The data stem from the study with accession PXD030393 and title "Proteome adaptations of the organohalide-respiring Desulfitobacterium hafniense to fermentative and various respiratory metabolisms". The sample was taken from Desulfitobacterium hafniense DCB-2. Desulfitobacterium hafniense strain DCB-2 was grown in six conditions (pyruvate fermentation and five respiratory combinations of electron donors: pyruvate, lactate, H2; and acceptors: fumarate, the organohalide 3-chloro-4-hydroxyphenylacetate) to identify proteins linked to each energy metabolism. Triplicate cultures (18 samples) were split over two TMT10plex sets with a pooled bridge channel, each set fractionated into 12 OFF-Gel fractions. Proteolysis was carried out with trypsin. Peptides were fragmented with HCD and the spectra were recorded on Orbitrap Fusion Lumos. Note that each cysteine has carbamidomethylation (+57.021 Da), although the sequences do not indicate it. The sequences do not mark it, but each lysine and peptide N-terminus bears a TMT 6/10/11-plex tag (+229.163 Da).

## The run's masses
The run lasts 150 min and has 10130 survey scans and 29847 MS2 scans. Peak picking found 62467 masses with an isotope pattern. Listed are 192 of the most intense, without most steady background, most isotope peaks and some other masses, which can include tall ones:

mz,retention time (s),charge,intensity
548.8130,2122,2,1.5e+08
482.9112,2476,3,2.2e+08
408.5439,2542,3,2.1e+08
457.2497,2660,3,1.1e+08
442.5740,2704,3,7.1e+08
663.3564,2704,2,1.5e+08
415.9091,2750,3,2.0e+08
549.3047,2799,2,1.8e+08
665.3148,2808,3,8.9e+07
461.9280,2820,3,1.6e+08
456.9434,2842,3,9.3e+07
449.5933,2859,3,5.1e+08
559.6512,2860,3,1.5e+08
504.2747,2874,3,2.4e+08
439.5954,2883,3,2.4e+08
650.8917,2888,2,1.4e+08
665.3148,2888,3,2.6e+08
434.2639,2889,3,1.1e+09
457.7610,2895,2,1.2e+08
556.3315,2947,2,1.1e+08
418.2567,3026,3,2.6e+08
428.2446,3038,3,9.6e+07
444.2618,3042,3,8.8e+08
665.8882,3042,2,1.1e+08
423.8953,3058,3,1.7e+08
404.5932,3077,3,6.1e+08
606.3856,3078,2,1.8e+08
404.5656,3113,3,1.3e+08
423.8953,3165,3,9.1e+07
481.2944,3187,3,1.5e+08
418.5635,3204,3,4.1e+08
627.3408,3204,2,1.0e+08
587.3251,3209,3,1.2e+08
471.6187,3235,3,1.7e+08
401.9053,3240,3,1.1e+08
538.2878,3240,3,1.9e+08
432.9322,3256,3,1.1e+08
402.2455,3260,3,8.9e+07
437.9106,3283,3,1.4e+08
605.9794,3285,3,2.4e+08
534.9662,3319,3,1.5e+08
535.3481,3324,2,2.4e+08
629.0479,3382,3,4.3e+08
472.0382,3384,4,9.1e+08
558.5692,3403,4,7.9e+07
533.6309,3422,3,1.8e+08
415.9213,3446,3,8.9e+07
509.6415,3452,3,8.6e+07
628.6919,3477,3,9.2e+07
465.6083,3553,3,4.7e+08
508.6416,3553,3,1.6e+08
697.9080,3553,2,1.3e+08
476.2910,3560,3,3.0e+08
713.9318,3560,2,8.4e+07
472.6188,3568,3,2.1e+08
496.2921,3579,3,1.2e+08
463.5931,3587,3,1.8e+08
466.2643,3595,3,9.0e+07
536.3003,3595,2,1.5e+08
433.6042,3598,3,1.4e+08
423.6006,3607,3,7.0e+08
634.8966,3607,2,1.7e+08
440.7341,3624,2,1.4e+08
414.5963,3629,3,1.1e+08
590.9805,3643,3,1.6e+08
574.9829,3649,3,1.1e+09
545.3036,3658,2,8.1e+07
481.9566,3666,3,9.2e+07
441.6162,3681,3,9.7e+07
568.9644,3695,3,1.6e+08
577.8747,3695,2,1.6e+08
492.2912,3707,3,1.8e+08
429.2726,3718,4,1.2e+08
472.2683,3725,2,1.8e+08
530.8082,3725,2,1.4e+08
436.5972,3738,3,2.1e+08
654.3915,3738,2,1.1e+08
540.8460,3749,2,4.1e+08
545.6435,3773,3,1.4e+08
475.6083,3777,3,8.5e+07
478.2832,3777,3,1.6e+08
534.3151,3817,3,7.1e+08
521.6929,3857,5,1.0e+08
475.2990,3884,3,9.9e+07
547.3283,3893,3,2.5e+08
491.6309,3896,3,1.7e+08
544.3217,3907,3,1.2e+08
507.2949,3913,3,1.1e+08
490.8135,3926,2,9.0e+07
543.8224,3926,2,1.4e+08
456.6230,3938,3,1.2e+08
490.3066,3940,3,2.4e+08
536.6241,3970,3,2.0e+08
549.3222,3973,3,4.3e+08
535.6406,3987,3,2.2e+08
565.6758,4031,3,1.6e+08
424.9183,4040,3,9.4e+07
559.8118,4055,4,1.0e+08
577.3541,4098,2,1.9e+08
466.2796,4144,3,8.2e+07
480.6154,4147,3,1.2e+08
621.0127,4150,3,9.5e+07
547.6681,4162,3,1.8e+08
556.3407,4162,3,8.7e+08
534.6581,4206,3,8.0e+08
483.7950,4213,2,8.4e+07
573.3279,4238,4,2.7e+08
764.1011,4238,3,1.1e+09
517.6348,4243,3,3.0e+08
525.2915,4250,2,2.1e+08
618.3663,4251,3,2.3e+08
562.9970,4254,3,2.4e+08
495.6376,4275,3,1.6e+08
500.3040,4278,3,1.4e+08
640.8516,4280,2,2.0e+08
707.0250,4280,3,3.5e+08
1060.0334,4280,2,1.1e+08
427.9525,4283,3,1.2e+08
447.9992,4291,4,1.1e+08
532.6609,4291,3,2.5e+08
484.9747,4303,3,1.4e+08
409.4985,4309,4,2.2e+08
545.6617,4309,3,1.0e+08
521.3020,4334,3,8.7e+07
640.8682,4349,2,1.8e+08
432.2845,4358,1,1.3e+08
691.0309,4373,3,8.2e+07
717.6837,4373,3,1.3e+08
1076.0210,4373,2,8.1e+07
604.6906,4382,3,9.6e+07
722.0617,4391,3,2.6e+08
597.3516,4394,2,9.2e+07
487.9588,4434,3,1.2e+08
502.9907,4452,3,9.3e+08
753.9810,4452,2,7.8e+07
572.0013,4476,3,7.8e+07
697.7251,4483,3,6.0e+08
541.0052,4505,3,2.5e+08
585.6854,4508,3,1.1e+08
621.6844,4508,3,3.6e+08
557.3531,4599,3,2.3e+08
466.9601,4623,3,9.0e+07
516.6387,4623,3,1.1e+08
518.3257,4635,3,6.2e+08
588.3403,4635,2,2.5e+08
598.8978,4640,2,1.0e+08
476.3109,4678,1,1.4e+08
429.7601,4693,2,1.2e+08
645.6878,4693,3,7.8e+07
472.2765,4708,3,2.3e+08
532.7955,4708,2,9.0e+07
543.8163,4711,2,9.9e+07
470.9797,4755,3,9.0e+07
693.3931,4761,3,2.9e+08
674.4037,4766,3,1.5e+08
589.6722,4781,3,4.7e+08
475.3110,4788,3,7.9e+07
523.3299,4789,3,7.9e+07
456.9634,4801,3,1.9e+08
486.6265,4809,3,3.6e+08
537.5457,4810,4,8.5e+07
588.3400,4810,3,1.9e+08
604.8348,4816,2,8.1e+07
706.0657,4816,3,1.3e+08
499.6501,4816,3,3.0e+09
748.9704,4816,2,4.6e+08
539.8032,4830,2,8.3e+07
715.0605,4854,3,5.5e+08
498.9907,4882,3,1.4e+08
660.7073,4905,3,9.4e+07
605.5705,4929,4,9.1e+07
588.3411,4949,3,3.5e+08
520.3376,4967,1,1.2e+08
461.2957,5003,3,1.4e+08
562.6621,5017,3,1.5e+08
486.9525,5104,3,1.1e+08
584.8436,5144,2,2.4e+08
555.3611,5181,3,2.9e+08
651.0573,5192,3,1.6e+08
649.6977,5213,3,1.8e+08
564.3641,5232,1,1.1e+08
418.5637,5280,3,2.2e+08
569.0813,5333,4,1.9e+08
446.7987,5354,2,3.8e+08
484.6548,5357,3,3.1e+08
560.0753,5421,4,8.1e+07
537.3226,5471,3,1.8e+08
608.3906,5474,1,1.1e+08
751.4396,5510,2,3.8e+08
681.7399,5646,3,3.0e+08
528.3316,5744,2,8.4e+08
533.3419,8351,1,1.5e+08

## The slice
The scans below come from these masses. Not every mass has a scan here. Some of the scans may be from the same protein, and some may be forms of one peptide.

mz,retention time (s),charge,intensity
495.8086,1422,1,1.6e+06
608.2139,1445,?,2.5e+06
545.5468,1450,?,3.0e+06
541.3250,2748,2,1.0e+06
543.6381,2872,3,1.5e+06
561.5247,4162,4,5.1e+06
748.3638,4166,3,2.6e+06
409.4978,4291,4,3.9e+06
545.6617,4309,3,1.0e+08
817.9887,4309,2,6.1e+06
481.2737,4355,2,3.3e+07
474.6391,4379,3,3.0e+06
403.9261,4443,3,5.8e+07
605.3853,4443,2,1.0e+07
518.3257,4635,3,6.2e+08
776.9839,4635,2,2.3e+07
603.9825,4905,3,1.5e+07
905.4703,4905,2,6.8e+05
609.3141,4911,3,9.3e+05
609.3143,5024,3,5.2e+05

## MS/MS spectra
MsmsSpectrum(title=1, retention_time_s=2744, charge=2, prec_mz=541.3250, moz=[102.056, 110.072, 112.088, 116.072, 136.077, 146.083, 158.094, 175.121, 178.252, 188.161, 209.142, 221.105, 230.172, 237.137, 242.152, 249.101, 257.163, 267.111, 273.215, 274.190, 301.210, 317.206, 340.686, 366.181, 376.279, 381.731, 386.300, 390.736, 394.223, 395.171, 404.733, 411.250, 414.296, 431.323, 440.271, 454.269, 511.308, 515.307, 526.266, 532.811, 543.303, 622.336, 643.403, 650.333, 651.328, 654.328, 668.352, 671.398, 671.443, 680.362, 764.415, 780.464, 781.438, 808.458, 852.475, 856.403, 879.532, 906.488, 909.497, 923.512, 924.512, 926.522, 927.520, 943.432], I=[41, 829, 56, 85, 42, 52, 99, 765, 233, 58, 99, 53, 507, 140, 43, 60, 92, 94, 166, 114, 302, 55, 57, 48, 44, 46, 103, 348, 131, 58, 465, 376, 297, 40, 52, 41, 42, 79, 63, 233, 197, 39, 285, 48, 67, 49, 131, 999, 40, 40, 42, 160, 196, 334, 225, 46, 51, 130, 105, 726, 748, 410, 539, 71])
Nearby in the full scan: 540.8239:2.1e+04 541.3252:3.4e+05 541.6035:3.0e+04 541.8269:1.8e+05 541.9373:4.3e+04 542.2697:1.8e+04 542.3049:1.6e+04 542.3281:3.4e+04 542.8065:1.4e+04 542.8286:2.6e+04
Leading candidate: AIQEHVR (prob. 0.95)
From: Twitching motility protein (Dhaf_3527, B8FQ84)
Interpreted peaks: 102.056 (E immonium), 110.072 (H immonium), 112.088 (R-17 immonium), 158.094 (y1-17), 175.121 (y1), 209.142 (internal HV-28), 230.172 (whole tag), 237.137 (internal HV), 242.152 (internal IQ), 249.101 (internal EH-18), 257.163 (y2-17), 267.111 (internal EH), 273.215 (a1), 274.190 (y2), 301.210 (b1), 366.181 (internal EHV), 386.300 (a2), 394.223 (y3-17), 395.171 (internal QEH), 404.733 (b5^2), 411.250 (y3), 414.296 (b2), 454.269 (b6^2), 532.811 (precursor-17^2), 643.403 (a4), 651.328 (y5-17), 668.352 (y5), 671.398 (b4), 764.415 (y6-17), 780.464 (a5), 781.438 (y6), 808.458 (b5)

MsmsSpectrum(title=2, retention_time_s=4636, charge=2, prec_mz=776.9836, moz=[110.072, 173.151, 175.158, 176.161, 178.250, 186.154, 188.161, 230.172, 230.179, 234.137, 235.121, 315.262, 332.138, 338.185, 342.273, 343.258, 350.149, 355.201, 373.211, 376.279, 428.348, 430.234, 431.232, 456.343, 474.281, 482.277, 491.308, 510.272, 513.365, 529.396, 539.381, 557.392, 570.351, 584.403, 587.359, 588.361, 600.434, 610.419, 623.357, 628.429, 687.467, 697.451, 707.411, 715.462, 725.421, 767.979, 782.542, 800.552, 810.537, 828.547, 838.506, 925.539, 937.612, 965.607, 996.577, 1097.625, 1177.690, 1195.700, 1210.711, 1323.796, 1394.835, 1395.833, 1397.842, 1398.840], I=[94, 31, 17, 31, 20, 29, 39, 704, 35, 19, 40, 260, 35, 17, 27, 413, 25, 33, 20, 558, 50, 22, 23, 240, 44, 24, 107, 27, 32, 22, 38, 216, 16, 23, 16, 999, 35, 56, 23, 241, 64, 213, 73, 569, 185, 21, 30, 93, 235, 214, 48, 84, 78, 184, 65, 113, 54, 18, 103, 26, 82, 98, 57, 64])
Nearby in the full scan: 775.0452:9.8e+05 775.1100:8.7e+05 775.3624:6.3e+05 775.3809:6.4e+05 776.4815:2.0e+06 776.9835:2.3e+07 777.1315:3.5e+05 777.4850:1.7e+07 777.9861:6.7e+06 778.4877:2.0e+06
Leading candidate: IITASIHPDK (prob. 0.99)
From: Polyribonucleotide nucleotidyltransferase (pnp, B8FR00)
Interpreted peaks: 110.072 (H immonium), 230.172 (whole tag), 235.121 (internal HP), 315.262 (a1), 338.185 (internal SIH), 343.258 (b1), 350.149 (internal HPD), 373.211 (internal ITAS), 376.279 (y1), 428.348 (a2), 456.343 (b2), 474.281 (y2-17), 491.308 (y2), 529.396 (a3), 539.381 (b3-18), 557.392 (b3), 570.351 (y3-18), 588.361 (y3), 600.434 (a4), 610.419 (b4-18), 628.429 (b4), 687.467 (a5), 697.451 (b5-18), 707.411 (y4-18), 715.462 (b5), 725.421 (y4), 767.979 (precursor-18^2), 800.552 (a6), 810.537 (b6-18), 828.547 (b6), 838.506 (y5), 925.539 (y6), 937.612 (a7), 965.607 (b7), 996.577 (y7), 1097.625 (y8), 1177.690 (b9), 1210.711 (y9)

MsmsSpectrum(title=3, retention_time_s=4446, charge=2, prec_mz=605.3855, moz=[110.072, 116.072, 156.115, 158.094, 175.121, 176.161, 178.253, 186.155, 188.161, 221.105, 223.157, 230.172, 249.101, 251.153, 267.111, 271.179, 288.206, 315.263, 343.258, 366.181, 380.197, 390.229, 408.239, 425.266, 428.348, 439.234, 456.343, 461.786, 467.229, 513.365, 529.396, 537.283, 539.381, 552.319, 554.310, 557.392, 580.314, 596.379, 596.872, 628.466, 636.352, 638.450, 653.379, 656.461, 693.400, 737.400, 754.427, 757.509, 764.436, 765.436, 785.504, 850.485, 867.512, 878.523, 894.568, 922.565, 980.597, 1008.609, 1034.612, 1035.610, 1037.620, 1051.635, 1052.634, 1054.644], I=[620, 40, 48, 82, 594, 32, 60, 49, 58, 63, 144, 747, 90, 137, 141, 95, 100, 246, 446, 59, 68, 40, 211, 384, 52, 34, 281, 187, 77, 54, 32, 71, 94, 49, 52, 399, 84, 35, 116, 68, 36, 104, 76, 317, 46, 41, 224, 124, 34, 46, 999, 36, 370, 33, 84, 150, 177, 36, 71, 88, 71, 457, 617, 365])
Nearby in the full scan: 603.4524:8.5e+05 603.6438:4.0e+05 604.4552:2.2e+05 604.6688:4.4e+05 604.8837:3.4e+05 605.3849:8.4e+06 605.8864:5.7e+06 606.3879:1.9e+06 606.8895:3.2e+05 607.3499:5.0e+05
Leading candidate: LITVEHIR (prob. 0.99)
From: Polyribonucleotide nucleotidyltransferase (pnp, B8FR00)
Interpreted peaks: 110.072 (H immonium), 158.094 (y1-17), 175.121 (y1), 223.157 (internal HI-28), 230.172 (whole tag), 249.101 (internal EH-18), 251.153 (internal HI), 267.111 (internal EH), 271.179 (y2-17), 288.206 (y2), 315.263 (a1), 343.258 (b1), 366.181 (internal VEH), 380.197 (internal EHI), 408.239 (y3-17), 425.266 (y3), 428.348 (a2), 456.343 (b2), 461.786 (b6^2), 467.229 (internal TVEH), 529.396 (a3), 537.283 (y4-17), 539.381 (b3-18), 554.310 (y4), 557.392 (b3), 596.379 (precursor-18^2), 596.872 (precursor-17^2), 628.466 (a4), 636.352 (y5-17), 638.450 (b4-18), 653.379 (y5), 656.461 (b4), 737.400 (y6-17), 754.427 (y6), 757.509 (a5), 785.504 (b5), 850.485 (y7-17), 867.512 (y7), 894.568 (a6), 922.565 (b6)

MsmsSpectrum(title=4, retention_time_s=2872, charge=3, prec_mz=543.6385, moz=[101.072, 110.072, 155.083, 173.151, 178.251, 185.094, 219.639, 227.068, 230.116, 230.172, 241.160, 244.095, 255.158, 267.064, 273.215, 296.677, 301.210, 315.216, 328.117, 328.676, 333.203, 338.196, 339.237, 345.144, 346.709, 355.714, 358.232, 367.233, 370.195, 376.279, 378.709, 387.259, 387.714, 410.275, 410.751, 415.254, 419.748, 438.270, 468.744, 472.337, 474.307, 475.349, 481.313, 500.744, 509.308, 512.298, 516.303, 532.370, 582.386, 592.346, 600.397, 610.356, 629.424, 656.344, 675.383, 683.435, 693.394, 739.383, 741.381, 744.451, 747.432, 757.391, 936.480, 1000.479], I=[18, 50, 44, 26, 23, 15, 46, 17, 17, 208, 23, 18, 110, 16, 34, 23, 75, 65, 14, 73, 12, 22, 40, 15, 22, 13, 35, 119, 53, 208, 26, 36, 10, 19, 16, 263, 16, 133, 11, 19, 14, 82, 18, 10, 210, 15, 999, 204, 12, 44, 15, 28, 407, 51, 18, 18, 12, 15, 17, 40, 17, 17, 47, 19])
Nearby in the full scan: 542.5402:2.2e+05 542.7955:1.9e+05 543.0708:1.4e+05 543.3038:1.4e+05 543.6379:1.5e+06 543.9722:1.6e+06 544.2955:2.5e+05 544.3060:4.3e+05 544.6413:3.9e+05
Leading candidate: HAAM[Oxidation]TQDPGVK (prob. 0.99)
From: Manganese containing catalase (Dhaf_1481, B8FP08)
Interpreted peaks: 101.072 (Q immonium), 110.072 (H immonium), 155.083 (internal PG), 219.639 (b2^2), 230.116 (internal TQ), 230.172 (whole tag), 244.095 (internal QD), 255.158 (b3^2), 315.216 (y4^2), 328.676 (b4^2), 339.237 (a1), 345.144 (internal TQD), 367.233 (b1), 370.195 (b5-18^2), 376.279 (y1), 410.275 (a2), 438.270 (b2), 475.349 (y2), 481.313 (a3), 500.744 (b7^2), 509.308 (b3), 532.370 (y3), 592.346 (b4-64), 629.424 (y4), 656.344 (b4), 693.394 (b5-64), 739.383 (b5-18), 744.451 (y5), 757.391 (b5), 936.480 (b7-64), 1000.479 (b7)

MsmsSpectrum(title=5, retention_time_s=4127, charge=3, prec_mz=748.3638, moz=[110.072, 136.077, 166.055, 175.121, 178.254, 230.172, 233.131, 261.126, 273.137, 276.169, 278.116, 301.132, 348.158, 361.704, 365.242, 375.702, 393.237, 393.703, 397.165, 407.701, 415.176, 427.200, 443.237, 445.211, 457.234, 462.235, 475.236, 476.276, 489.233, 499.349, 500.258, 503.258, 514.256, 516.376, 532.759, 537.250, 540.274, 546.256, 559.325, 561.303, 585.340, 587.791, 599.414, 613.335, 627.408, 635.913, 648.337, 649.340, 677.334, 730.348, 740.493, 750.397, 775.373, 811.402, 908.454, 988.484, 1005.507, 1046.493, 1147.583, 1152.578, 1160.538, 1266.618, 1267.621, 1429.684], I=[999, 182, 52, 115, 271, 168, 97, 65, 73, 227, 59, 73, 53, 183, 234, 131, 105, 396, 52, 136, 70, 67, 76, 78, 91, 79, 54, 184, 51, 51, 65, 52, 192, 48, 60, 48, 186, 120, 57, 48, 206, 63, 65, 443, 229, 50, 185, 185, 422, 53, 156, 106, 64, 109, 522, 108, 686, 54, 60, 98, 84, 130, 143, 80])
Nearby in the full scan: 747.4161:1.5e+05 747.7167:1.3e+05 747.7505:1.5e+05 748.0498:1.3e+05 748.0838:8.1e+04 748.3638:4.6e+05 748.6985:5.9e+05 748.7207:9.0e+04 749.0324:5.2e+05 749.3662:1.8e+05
Leading candidate: YM[Oxidation]HHYNFPPYSVGETR (prob. 0.99)
From: Polyribonucleotide nucleotidyltransferase (pnp, B8FR00)
Interpreted peaks: 110.072 (H immonium), 136.077 (Y immonium), 175.121 (y1), 230.172 (whole tag), 233.131 (internal PY-28), 261.126 (internal PY), 273.137 (internal HY-28), 276.169 (y2), 278.116 (internal YN), 301.132 (internal HY), 348.158 (internal PYS), 365.242 (a1), 393.237 (b1), 407.701 (b4^2), 415.176 (internal HYN), 445.211 (y4-17), 462.235 (y4), 476.276 (b2-64), 489.233 (b5^2), 503.258 (y9^2), 537.250 (b6-18^2), 540.274 (b2), 546.256 (b6^2), 561.303 (y5), 613.335 (b3-64), 648.337 (y6), 649.340 (a3), 677.334 (b3), 750.397 (b4-64), 811.402 (y7), 908.454 (y8), 988.484 (y9-17), 1005.507 (y9), 1152.578 (y10), 1266.618 (y11), 1267.621 (y11 iso1), 1429.684 (y12)

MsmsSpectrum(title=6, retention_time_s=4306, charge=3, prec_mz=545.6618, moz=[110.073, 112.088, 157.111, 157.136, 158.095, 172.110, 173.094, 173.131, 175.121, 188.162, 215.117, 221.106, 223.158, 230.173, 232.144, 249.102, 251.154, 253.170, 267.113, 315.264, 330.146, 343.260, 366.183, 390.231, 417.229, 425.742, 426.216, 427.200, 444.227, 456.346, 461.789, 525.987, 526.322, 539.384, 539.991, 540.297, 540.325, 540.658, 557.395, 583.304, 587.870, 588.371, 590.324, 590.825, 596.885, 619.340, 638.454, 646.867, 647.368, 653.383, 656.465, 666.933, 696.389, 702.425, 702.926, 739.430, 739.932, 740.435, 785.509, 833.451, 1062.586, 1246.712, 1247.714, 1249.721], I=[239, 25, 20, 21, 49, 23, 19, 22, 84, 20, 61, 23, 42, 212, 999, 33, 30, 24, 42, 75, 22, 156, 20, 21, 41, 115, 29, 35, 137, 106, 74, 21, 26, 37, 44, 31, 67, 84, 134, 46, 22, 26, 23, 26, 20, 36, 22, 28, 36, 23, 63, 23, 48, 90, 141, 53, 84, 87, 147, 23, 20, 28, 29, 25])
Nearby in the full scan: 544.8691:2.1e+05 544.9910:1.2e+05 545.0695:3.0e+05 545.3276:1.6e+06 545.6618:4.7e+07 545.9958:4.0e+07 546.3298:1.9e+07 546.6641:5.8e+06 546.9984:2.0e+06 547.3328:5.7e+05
Relative to scan 3, the neutral mass is about 425.21 Da heavier. Recurring here: scan 3's b1, b2, b3, b4, b5, b6^2 and y1.
Leading candidate: LITVEHIRPDGR (prob. 0.99)
From: Polyribonucleotide nucleotidyltransferase (pnp, B8FR00)
Interpreted peaks: 110.073 (H immonium), 112.088 (R-17 immonium), 157.111 (y1-18), 158.095 (y1-17), 175.121 (y1), 215.117 (y2-17), 223.158 (internal HI-28), 230.173 (whole tag), 232.144 (y2), 249.102 (internal EH-18), 251.154 (internal HI), 267.113 (internal EH), 315.264 (a1), 330.146 (y3-17), 343.260 (b1), 366.183 (internal VEH), 417.229 (y7-17^2), 425.742 (y7^2), 426.216 (y4-18), 427.200 (y4-17), 444.227 (y4), 456.346 (b2), 461.789 (b6^2), 539.384 (b3-18), 539.991 (precursor-17^3), 540.325 (precursor-17^3 iso1), 540.658 (precursor-17^3 iso2), 557.395 (b3), 583.304 (y5-17), 587.870 (b8-17^2), 588.371 (b8-17^2 iso1), 590.324 (y10^2), 590.825 (y10^2 iso1), 638.454 (b4-18), 646.867 (y11^2), 647.368 (y11^2 iso1), 656.465 (b4), 696.389 (y6-17), 702.425 (b10^2), 702.926 (b10^2 iso1), 785.509 (b5), 833.451 (y7-17)

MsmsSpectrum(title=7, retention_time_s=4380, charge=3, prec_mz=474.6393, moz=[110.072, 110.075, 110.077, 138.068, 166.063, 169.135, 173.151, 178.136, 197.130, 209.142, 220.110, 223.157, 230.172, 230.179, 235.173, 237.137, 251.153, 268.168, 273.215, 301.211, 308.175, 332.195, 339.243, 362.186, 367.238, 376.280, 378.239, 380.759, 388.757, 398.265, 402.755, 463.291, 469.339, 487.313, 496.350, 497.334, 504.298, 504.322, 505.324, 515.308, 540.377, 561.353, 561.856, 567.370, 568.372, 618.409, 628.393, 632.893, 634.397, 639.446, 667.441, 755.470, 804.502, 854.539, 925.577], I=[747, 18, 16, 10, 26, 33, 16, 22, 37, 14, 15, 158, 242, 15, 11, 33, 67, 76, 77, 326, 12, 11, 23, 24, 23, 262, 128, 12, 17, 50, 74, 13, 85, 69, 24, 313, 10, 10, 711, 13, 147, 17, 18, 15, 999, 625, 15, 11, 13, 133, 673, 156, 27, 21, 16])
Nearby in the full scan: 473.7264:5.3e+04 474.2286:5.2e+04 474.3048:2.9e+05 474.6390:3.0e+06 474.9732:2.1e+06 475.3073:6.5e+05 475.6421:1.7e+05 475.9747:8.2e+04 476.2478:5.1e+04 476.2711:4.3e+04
Leading candidate: APVAVHIEK (prob. 0.99)
From: Uncharacterized protein (Dhaf_2142, B8FS38)
Interpreted peaks: 110.072 (H immonium), 169.135 (internal PV-28), 197.130 (internal PV), 209.142 (internal VH-28), 223.157 (internal HI-28), 230.172 (whole tag), 237.137 (internal VH), 251.153 (internal HI), 268.168 (internal PVA), 273.215 (a1), 301.211 (b1), 308.175 (internal AVH), 367.238 (internal PVAV), 376.280 (y1), 378.239 (y4^2), 398.265 (b2), 402.755 (b6^2), 463.291 (y6^2), 469.339 (a3), 487.313 (y2-18), 497.334 (b3), 504.298 (internal PVAVH), 505.324 (y2), 540.377 (a4), 561.353 (y8^2), 561.856 (y8^2 iso1), 568.372 (b4), 618.409 (y3), 639.446 (a5), 667.441 (b5), 755.470 (y4), 804.502 (b6), 854.539 (y5), 925.577 (y6)

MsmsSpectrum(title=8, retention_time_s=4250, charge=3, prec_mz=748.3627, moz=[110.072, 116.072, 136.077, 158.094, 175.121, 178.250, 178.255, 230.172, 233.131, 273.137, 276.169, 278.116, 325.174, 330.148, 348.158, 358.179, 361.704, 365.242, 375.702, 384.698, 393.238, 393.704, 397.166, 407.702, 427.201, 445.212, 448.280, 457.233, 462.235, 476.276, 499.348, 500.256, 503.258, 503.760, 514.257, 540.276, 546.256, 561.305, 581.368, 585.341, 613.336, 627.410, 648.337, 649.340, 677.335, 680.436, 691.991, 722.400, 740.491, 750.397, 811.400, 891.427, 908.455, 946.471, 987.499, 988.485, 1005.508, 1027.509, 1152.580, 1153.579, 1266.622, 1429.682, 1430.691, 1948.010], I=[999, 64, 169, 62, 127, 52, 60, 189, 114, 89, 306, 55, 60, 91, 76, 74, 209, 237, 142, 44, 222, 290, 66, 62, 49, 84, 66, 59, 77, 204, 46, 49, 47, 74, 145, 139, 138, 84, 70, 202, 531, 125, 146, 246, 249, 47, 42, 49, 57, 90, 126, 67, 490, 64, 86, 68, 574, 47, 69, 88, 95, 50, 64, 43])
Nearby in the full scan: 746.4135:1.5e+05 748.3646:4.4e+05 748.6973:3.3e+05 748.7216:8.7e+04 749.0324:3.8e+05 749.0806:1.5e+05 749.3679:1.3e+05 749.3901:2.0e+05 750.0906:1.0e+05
Same precursor as scan 5, but 2 min later. Recurring here: that scan's y6, y7, y8, y9, y9^2, y10, y11 and y12.
Leading candidate: YM[Oxidation]HHYNFPPYSVGETR (prob. 0.99)
From: Polyribonucleotide nucleotidyltransferase (pnp, B8FR00)
Interpreted peaks: 110.072 (H immonium), 136.077 (Y immonium), 158.094 (y1-17), 175.121 (y1), 230.172 (whole tag), 276.169 (y2), 278.116 (internal YN), 330.148 (internal PYS-18), 348.158 (internal PYS), 358.179 (internal PPY), 365.242 (a1), 393.238 (b1), 407.702 (b4^2), 445.212 (y4-17), 462.235 (y4), 476.276 (b2-64), 503.258 (y9^2), 540.276 (b2), 546.256 (b6^2), 561.305 (y5), 613.336 (b3-64), 648.337 (y6), 649.340 (a3), 677.335 (b3), 750.397 (b4-64), 811.400 (y7), 891.427 (b12^2), 908.455 (y8), 987.499 (y9-18), 988.485 (y9-17), 1005.508 (y9), 1027.509 (b6-64), 1152.580 (y10), 1153.579 (y10 iso1), 1266.622 (y11), 1429.682 (y12), 1430.691 (y12 iso1)

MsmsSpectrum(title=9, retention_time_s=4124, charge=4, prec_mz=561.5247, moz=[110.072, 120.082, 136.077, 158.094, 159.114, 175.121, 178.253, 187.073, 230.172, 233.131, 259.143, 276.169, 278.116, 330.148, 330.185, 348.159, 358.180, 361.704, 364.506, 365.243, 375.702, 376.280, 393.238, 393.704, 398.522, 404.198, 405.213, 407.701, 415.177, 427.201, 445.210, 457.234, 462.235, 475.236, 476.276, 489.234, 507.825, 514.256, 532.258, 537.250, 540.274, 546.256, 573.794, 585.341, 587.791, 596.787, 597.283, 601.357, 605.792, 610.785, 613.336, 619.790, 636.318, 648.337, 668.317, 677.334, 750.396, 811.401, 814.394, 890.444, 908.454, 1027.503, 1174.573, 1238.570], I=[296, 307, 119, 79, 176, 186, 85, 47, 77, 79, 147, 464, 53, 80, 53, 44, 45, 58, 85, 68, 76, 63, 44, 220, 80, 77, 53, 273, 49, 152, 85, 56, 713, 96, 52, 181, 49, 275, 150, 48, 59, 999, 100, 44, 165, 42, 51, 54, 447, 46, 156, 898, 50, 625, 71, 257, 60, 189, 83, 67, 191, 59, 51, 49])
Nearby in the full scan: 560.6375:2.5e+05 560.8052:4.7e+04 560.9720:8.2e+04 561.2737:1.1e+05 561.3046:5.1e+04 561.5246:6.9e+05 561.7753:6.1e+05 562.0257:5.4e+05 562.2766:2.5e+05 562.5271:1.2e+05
The same neutral mass as scan 5, in a different charge state and at about the same time. The peaks in common include scan 5's b5^2, b6^2, y1, y2, y4, y6, y7 and y8.
Leading candidate: YM[Oxidation]HHYNFPPYSVGETR (prob. 0.98)
From: Polyribonucleotide nucleotidyltransferase (pnp, B8FR00)
Interpreted peaks: 110.072 (H immonium), 120.082 (F immonium), 136.077 (Y immonium), 158.094 (y1-17), 175.121 (y1), 187.073 (internal GE), 230.172 (whole tag), 259.143 (y2-17), 276.169 (y2), 278.116 (internal YN), 330.148 (internal PYS-18), 348.159 (internal PYS), 358.180 (internal PPY), 364.506 (b6^3), 365.243 (a1), 393.238 (b1), 405.213 (y3), 407.701 (b4^2), 415.177 (internal HYN), 445.210 (y4-17), 462.235 (y4), 476.276 (b2-64), 489.234 (b5^2), 537.250 (b6-18^2), 540.274 (b2), 546.256 (b6^2), 610.785 (b7-18^2), 613.336 (b3-64), 619.790 (b7^2), 648.337 (y6), 668.317 (b8^2), 677.334 (b3), 750.396 (b4-64), 811.401 (y7), 814.394 (b4), 890.444 (y8-18), 908.454 (y8), 1027.503 (b6-64), 1174.573 (b7-64), 1238.570 (b7)

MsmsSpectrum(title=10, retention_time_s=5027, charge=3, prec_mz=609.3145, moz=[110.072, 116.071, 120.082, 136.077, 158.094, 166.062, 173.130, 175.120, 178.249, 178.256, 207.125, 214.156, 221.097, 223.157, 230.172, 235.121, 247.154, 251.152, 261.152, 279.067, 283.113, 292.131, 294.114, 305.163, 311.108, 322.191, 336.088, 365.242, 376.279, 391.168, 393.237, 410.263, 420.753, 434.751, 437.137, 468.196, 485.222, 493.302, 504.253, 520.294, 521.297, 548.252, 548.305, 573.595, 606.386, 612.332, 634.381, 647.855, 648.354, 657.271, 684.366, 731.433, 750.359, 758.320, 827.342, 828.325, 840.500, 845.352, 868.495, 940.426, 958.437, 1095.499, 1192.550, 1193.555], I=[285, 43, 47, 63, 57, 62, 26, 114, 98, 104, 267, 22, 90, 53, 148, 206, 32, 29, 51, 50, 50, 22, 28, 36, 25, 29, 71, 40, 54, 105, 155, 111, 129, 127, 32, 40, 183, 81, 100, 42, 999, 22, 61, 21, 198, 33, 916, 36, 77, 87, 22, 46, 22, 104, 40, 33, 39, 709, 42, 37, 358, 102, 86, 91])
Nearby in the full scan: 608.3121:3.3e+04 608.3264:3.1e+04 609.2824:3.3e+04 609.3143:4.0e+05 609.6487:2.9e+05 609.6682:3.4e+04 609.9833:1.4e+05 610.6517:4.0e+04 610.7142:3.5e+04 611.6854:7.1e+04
Leading candidate: YQIPHISTGDM[Dioxidation]FR (prob. 0.90)
From: Adenylate kinase (adk, B8G1Y7)
Interpreted peaks: 110.072 (H immonium), 120.082 (F immonium), 136.077 (Y immonium), 158.094 (y1-17), 175.120 (y1), 207.125 (internal PH-28), 223.157 (internal HI-28), 230.172 (whole tag), 235.121 (internal PH), 251.152 (internal HI), 279.067 (internal DM[Dioxidation]), 283.113 (internal M[Dioxidation]F-28), 305.163 (y2-17), 311.108 (internal M[Dioxidation]F), 322.191 (y2), 336.088 (internal GDM[Dioxidation]), 365.242 (a1), 393.237 (b1), 434.751 (b5^2), 437.137 (internal TGDM[Dioxidation]), 468.196 (y3-17), 485.222 (y3), 493.302 (a2), 521.297 (b2), 548.252 (y9^2), 606.386 (a3), 634.381 (b3), 657.271 (y5), 731.433 (b4), 758.320 (y6), 827.342 (y7-18), 828.325 (y7-17), 840.500 (a5), 845.352 (y7), 868.495 (b5), 940.426 (y8-18), 958.437 (y8), 1095.499 (y9), 1192.550 (y10), 1193.555 (y10 iso1)

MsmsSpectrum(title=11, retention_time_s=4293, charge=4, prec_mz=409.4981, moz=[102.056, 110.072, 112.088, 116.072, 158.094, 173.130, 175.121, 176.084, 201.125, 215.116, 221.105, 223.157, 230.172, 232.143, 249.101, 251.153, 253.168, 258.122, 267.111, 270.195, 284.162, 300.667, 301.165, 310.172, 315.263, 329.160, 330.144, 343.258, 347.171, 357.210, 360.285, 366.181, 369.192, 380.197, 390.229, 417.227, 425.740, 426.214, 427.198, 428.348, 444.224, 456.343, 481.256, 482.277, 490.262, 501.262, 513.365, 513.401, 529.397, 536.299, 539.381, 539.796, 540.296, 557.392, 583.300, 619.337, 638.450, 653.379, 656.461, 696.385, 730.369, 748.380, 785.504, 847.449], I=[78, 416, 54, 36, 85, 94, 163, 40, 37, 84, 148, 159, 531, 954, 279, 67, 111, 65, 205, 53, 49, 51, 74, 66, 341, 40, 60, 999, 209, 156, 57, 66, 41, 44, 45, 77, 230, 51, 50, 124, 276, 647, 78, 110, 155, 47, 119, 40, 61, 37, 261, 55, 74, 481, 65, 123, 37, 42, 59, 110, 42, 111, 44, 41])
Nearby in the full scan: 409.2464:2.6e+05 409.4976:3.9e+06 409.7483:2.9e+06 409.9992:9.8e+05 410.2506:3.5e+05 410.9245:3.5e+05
The same neutral mass as scan 6, in a different charge state and at about the same time. Recurring here: scan 6's b2, b3, b4, b5, y1, y2, y4 and y7^2.
Leading candidate: LITVEHIRPDGR (prob. 0.99)
From: Polyribonucleotide nucleotidyltransferase (pnp, B8FR00)
Interpreted peaks: 102.056 (E immonium), 110.072 (H immonium), 112.088 (R-17 immonium), 158.094 (y1-17), 173.130 (internal TV-28), 175.121 (y1), 201.125 (internal TV), 215.116 (y2-17), 223.157 (internal HI-28), 230.172 (whole tag), 232.143 (y2), 249.101 (internal EH-18), 251.153 (internal HI), 267.111 (internal EH), 270.195 (internal IR), 284.162 (y7^3), 300.667 (y5^2), 315.263 (a1), 329.160 (y3-18), 330.144 (y3-17), 343.258 (b1), 347.171 (y3), 357.210 (y6^2), 366.181 (internal VEH), 369.192 (internal RPD), 380.197 (internal EHI), 417.227 (y7-17^2), 425.740 (y7^2), 426.214 (y4-18), 427.198 (y4-17), 428.348 (a2), 444.224 (y4), 456.343 (b2), 481.256 (y8-18^2), 482.277 (internal IRPD), 490.262 (y8^2), 529.397 (a3), 536.299 (internal EHIR), 539.381 (b3-18), 539.796 (y9^2), 540.296 (y9^2 iso1), 557.392 (b3), 583.300 (y5-17), 638.450 (b4-18), 656.461 (b4), 696.385 (y6-17), 785.504 (b5)

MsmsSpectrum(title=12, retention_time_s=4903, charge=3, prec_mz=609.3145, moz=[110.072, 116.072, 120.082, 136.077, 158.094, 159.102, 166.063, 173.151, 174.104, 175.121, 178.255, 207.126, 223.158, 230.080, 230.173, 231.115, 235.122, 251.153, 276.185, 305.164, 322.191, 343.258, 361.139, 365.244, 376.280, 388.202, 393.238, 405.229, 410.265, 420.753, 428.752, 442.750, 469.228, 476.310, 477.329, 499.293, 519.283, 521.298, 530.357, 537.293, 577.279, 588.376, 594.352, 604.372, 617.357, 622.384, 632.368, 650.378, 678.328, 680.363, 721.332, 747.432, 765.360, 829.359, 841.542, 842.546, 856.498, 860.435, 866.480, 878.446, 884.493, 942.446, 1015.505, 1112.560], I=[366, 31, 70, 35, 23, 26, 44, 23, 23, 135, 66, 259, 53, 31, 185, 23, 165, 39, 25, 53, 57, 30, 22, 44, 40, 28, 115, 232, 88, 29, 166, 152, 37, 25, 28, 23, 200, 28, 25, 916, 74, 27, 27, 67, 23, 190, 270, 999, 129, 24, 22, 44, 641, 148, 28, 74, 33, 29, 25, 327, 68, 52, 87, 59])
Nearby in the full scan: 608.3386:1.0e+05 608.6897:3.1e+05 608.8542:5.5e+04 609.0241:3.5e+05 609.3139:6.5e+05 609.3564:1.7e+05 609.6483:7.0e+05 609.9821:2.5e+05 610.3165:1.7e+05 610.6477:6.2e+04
Leading candidate: unassigned

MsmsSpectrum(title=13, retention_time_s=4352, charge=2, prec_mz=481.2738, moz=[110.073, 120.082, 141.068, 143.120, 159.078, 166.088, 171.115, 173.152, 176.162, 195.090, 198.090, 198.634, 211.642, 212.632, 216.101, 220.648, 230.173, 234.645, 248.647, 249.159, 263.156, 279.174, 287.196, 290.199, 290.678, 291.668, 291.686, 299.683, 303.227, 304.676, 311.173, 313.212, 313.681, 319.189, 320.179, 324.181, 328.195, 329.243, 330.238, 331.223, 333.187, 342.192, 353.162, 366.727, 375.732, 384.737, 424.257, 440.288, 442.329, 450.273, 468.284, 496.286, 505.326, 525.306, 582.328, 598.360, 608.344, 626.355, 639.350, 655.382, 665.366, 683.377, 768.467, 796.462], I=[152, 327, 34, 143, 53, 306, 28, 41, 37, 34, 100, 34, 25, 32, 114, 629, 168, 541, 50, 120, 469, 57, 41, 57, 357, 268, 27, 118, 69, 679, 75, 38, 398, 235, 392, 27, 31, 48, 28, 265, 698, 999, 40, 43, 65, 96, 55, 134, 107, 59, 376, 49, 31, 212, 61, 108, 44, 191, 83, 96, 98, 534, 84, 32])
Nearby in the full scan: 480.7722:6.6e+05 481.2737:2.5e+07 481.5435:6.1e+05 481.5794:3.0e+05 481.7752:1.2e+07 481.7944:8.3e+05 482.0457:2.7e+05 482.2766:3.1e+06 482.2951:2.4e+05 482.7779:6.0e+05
Leading candidate: THGTGLF (prob. 0.98)
From: Polyribonucleotide nucleotidyltransferase (pnp, B8FR00)
Interpreted peaks: 110.073 (H immonium), 120.082 (F immonium), 141.068 (internal GT-18), 143.120 (internal GL-28), 159.078 (internal GT), 166.088 (y1), 171.115 (internal GL), 195.090 (internal HG), 198.090 (internal GTG-18), 216.101 (internal GTG), 230.173 (whole tag), 279.174 (y2), 303.227 (a1), 304.676 (b4-18^2), 313.681 (b4^2), 331.223 (b1), 333.187 (b5-18^2), 342.192 (b5^2), 353.162 (internal HGTG), 440.288 (a2), 450.273 (b2-18), 468.284 (b2), 525.306 (b3), 598.360 (a4), 608.344 (b4-18), 626.355 (b4), 655.382 (a5), 665.366 (b5-18), 683.377 (b5), 768.467 (a6), 796.462 (b6)

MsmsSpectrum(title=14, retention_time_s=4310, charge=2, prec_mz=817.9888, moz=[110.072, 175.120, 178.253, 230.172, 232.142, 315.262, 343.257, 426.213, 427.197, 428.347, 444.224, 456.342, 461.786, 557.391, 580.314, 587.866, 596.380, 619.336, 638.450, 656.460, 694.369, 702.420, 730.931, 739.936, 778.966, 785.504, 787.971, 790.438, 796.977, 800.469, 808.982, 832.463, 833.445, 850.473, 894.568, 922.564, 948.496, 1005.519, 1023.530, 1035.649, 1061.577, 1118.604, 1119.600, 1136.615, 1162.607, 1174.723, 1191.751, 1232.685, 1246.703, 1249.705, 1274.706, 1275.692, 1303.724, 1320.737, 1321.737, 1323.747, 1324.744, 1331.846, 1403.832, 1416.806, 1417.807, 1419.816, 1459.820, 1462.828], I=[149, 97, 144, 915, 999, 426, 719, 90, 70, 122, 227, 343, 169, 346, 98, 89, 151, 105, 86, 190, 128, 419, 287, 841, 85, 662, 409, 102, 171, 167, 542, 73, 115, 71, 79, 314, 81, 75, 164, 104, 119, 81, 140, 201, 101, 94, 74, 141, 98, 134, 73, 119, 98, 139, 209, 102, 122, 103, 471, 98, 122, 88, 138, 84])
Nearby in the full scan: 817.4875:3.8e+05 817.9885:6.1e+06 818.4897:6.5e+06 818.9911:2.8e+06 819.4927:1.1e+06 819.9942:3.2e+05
Same neutral mass as scan 11, at another charge and at about the same time. The peaks in common include scan 11's b1, b2, b3, b4, b5, y1, y2 and y4.
Leading candidate: LITVEHIRPDGR (prob. 0.99)
From: Polyribonucleotide nucleotidyltransferase (pnp, B8FR00)
Interpreted peaks: 110.072 (H immonium), 175.120 (y1), 230.172 (whole tag), 232.142 (y2), 315.262 (a1), 343.257 (b1), 426.213 (y4-18), 427.197 (y4-17), 428.347 (a2), 444.224 (y4), 456.342 (b2), 461.786 (b6^2), 557.391 (b3), 587.866 (b8-17^2), 596.380 (b8^2), 638.450 (b4-18), 656.460 (b4), 702.420 (b10^2), 730.931 (b11^2), 785.504 (b5), 808.982 (precursor-18^2), 832.463 (y7-18), 833.445 (y7-17), 850.473 (y7), 894.568 (a6), 922.564 (b6), 1035.649 (b7), 1162.607 (y10-17), 1174.723 (b8-17), 1191.751 (b8), 1274.706 (y11-18), 1275.692 (y11-17), 1403.832 (b10)

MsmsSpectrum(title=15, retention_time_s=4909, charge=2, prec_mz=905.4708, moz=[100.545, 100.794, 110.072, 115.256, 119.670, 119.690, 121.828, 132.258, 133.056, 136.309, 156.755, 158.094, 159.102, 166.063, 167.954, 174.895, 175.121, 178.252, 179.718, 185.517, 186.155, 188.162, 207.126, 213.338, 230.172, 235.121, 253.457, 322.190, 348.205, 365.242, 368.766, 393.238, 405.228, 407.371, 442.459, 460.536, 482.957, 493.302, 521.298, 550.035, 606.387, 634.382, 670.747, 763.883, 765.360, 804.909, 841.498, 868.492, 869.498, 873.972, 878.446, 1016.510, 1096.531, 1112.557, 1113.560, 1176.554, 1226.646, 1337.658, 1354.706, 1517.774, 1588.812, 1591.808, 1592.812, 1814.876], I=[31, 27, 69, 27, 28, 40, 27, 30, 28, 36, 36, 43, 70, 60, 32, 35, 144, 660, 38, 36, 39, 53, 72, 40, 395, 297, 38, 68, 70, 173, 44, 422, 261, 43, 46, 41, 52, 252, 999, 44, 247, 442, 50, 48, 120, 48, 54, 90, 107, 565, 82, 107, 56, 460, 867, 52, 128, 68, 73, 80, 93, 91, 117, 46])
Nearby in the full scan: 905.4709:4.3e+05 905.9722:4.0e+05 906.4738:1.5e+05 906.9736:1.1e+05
Against scan 10, this peptide measures about 15.99 Da lighter. The peaks in common include that scan's b1, b2, b3, b5, y1 and y2. Moved by the same mass: scan 10's y10 to 1176.554.
Leading candidate: YQIPHISTGDM[Oxidation]FR (prob. 0.99)
From: Adenylate kinase (adk, B8G1Y7)
Interpreted peaks: 110.072 (H immonium), 158.094 (y1-17), 175.121 (y1), 230.172 (whole tag), 322.190 (y2), 348.205 (internal IPH), 365.242 (a1), 393.238 (b1), 405.228 (y3-64), 493.302 (a2), 521.298 (b2), 606.387 (a3), 634.382 (b3), 765.360 (y7-64), 868.492 (b5), 878.446 (y8-64), 1112.557 (y10-64), 1176.554 (y10)

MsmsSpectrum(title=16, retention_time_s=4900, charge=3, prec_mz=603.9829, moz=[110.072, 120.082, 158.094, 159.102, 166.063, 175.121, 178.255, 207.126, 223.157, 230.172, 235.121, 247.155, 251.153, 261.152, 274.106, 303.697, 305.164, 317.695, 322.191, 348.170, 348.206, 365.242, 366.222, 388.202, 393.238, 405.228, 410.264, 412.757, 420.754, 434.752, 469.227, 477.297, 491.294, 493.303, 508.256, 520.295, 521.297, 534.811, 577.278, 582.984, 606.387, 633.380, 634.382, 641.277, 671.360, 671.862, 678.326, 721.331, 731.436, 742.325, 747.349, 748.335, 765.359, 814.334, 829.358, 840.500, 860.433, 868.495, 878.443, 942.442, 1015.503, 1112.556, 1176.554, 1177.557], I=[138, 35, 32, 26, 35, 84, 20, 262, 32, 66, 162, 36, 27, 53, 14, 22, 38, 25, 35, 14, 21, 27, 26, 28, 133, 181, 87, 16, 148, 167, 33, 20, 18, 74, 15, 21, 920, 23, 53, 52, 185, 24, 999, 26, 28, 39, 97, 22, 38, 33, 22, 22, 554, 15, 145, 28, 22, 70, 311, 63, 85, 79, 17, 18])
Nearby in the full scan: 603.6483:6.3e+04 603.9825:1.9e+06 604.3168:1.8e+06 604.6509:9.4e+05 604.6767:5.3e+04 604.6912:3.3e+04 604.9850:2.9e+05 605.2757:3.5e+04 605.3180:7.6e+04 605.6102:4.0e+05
The same neutral mass as scan 15, in a different charge state and at about the same time. The peaks in common include scan 15's b1, b2, b3, b5, y1, y2 and y10.
Leading candidate: YQIPHISTGDM[Oxidation]FR (prob. 0.99)
From: Adenylate kinase (adk, B8G1Y7)
Interpreted peaks: 110.072 (H immonium), 120.082 (F immonium), 158.094 (y1-17), 175.121 (y1), 207.126 (internal PH-28), 223.157 (internal HI-28), 230.172 (whole tag), 235.121 (internal PH), 251.153 (internal HI), 274.106 (internal TGD), 305.164 (y2-17), 322.191 (y2), 348.206 (internal IPH), 365.242 (a1), 393.238 (b1), 405.228 (y3-64), 434.752 (b5^2), 469.227 (y3), 491.294 (b6^2), 493.303 (a2), 521.297 (b2), 534.811 (b7^2), 577.278 (y5-64), 606.387 (a3), 634.382 (b3), 641.277 (y5), 671.360 (b10^2), 671.862 (b10^2 iso1), 678.326 (y6-64), 731.436 (b4), 742.325 (y6), 765.359 (y7-64), 829.358 (y7), 840.500 (a5), 868.495 (b5), 878.443 (y8-64), 942.442 (y8), 1015.503 (y9-64), 1112.556 (y10-64), 1176.554 (y10), 1177.557 (y10 iso1)

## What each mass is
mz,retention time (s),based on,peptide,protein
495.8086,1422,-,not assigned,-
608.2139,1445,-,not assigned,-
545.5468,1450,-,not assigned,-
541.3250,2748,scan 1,AIQEHVR,Twitching motility protein (B8FQ84)
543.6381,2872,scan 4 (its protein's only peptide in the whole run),HAAM[Oxidation]TQDPGVK,Manganese containing catalase (B8FP08) (rests on one peptide)
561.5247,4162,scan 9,YM[Oxidation]HHYNFPPYSVGETR,pnp
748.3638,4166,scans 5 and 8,YM[Oxidation]HHYNFPPYSVGETR,pnp
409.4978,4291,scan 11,LITVEHIRPDGR,pnp
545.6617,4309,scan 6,LITVEHIRPDGR,pnp
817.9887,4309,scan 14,LITVEHIRPDGR,pnp
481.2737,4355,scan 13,THGTGLF,pnp
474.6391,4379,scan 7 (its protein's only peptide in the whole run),APVAVHIEK,Uncharacterized protein (B8FS38) (rests on one peptide)
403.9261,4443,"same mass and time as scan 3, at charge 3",LITVEHIR,pnp
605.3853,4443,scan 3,LITVEHIR,pnp
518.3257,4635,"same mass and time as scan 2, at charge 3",IITASIHPDK,pnp
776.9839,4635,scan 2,IITASIHPDK,pnp
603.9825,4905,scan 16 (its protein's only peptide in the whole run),YQIPHISTGDM[Oxidation]FR,adk (rests on one peptide)
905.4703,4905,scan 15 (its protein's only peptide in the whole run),YQIPHISTGDM[Oxidation]FR,adk (rests on one peptide)
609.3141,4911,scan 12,not assigned,-
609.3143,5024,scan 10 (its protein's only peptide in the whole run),YQIPHISTGDM[Dioxidation]FR,adk (rests on one peptide)

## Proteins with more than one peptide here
- Scans 2, 3, 5, 6, 8, 9, 11, 13 and 14: 5 peptides of Polyribonucleotide nucleotidyltransferase (pnp, B8FR00). These scans cover residues 313-324, 342-348, 381-396 and 560-569 of its 723 residues.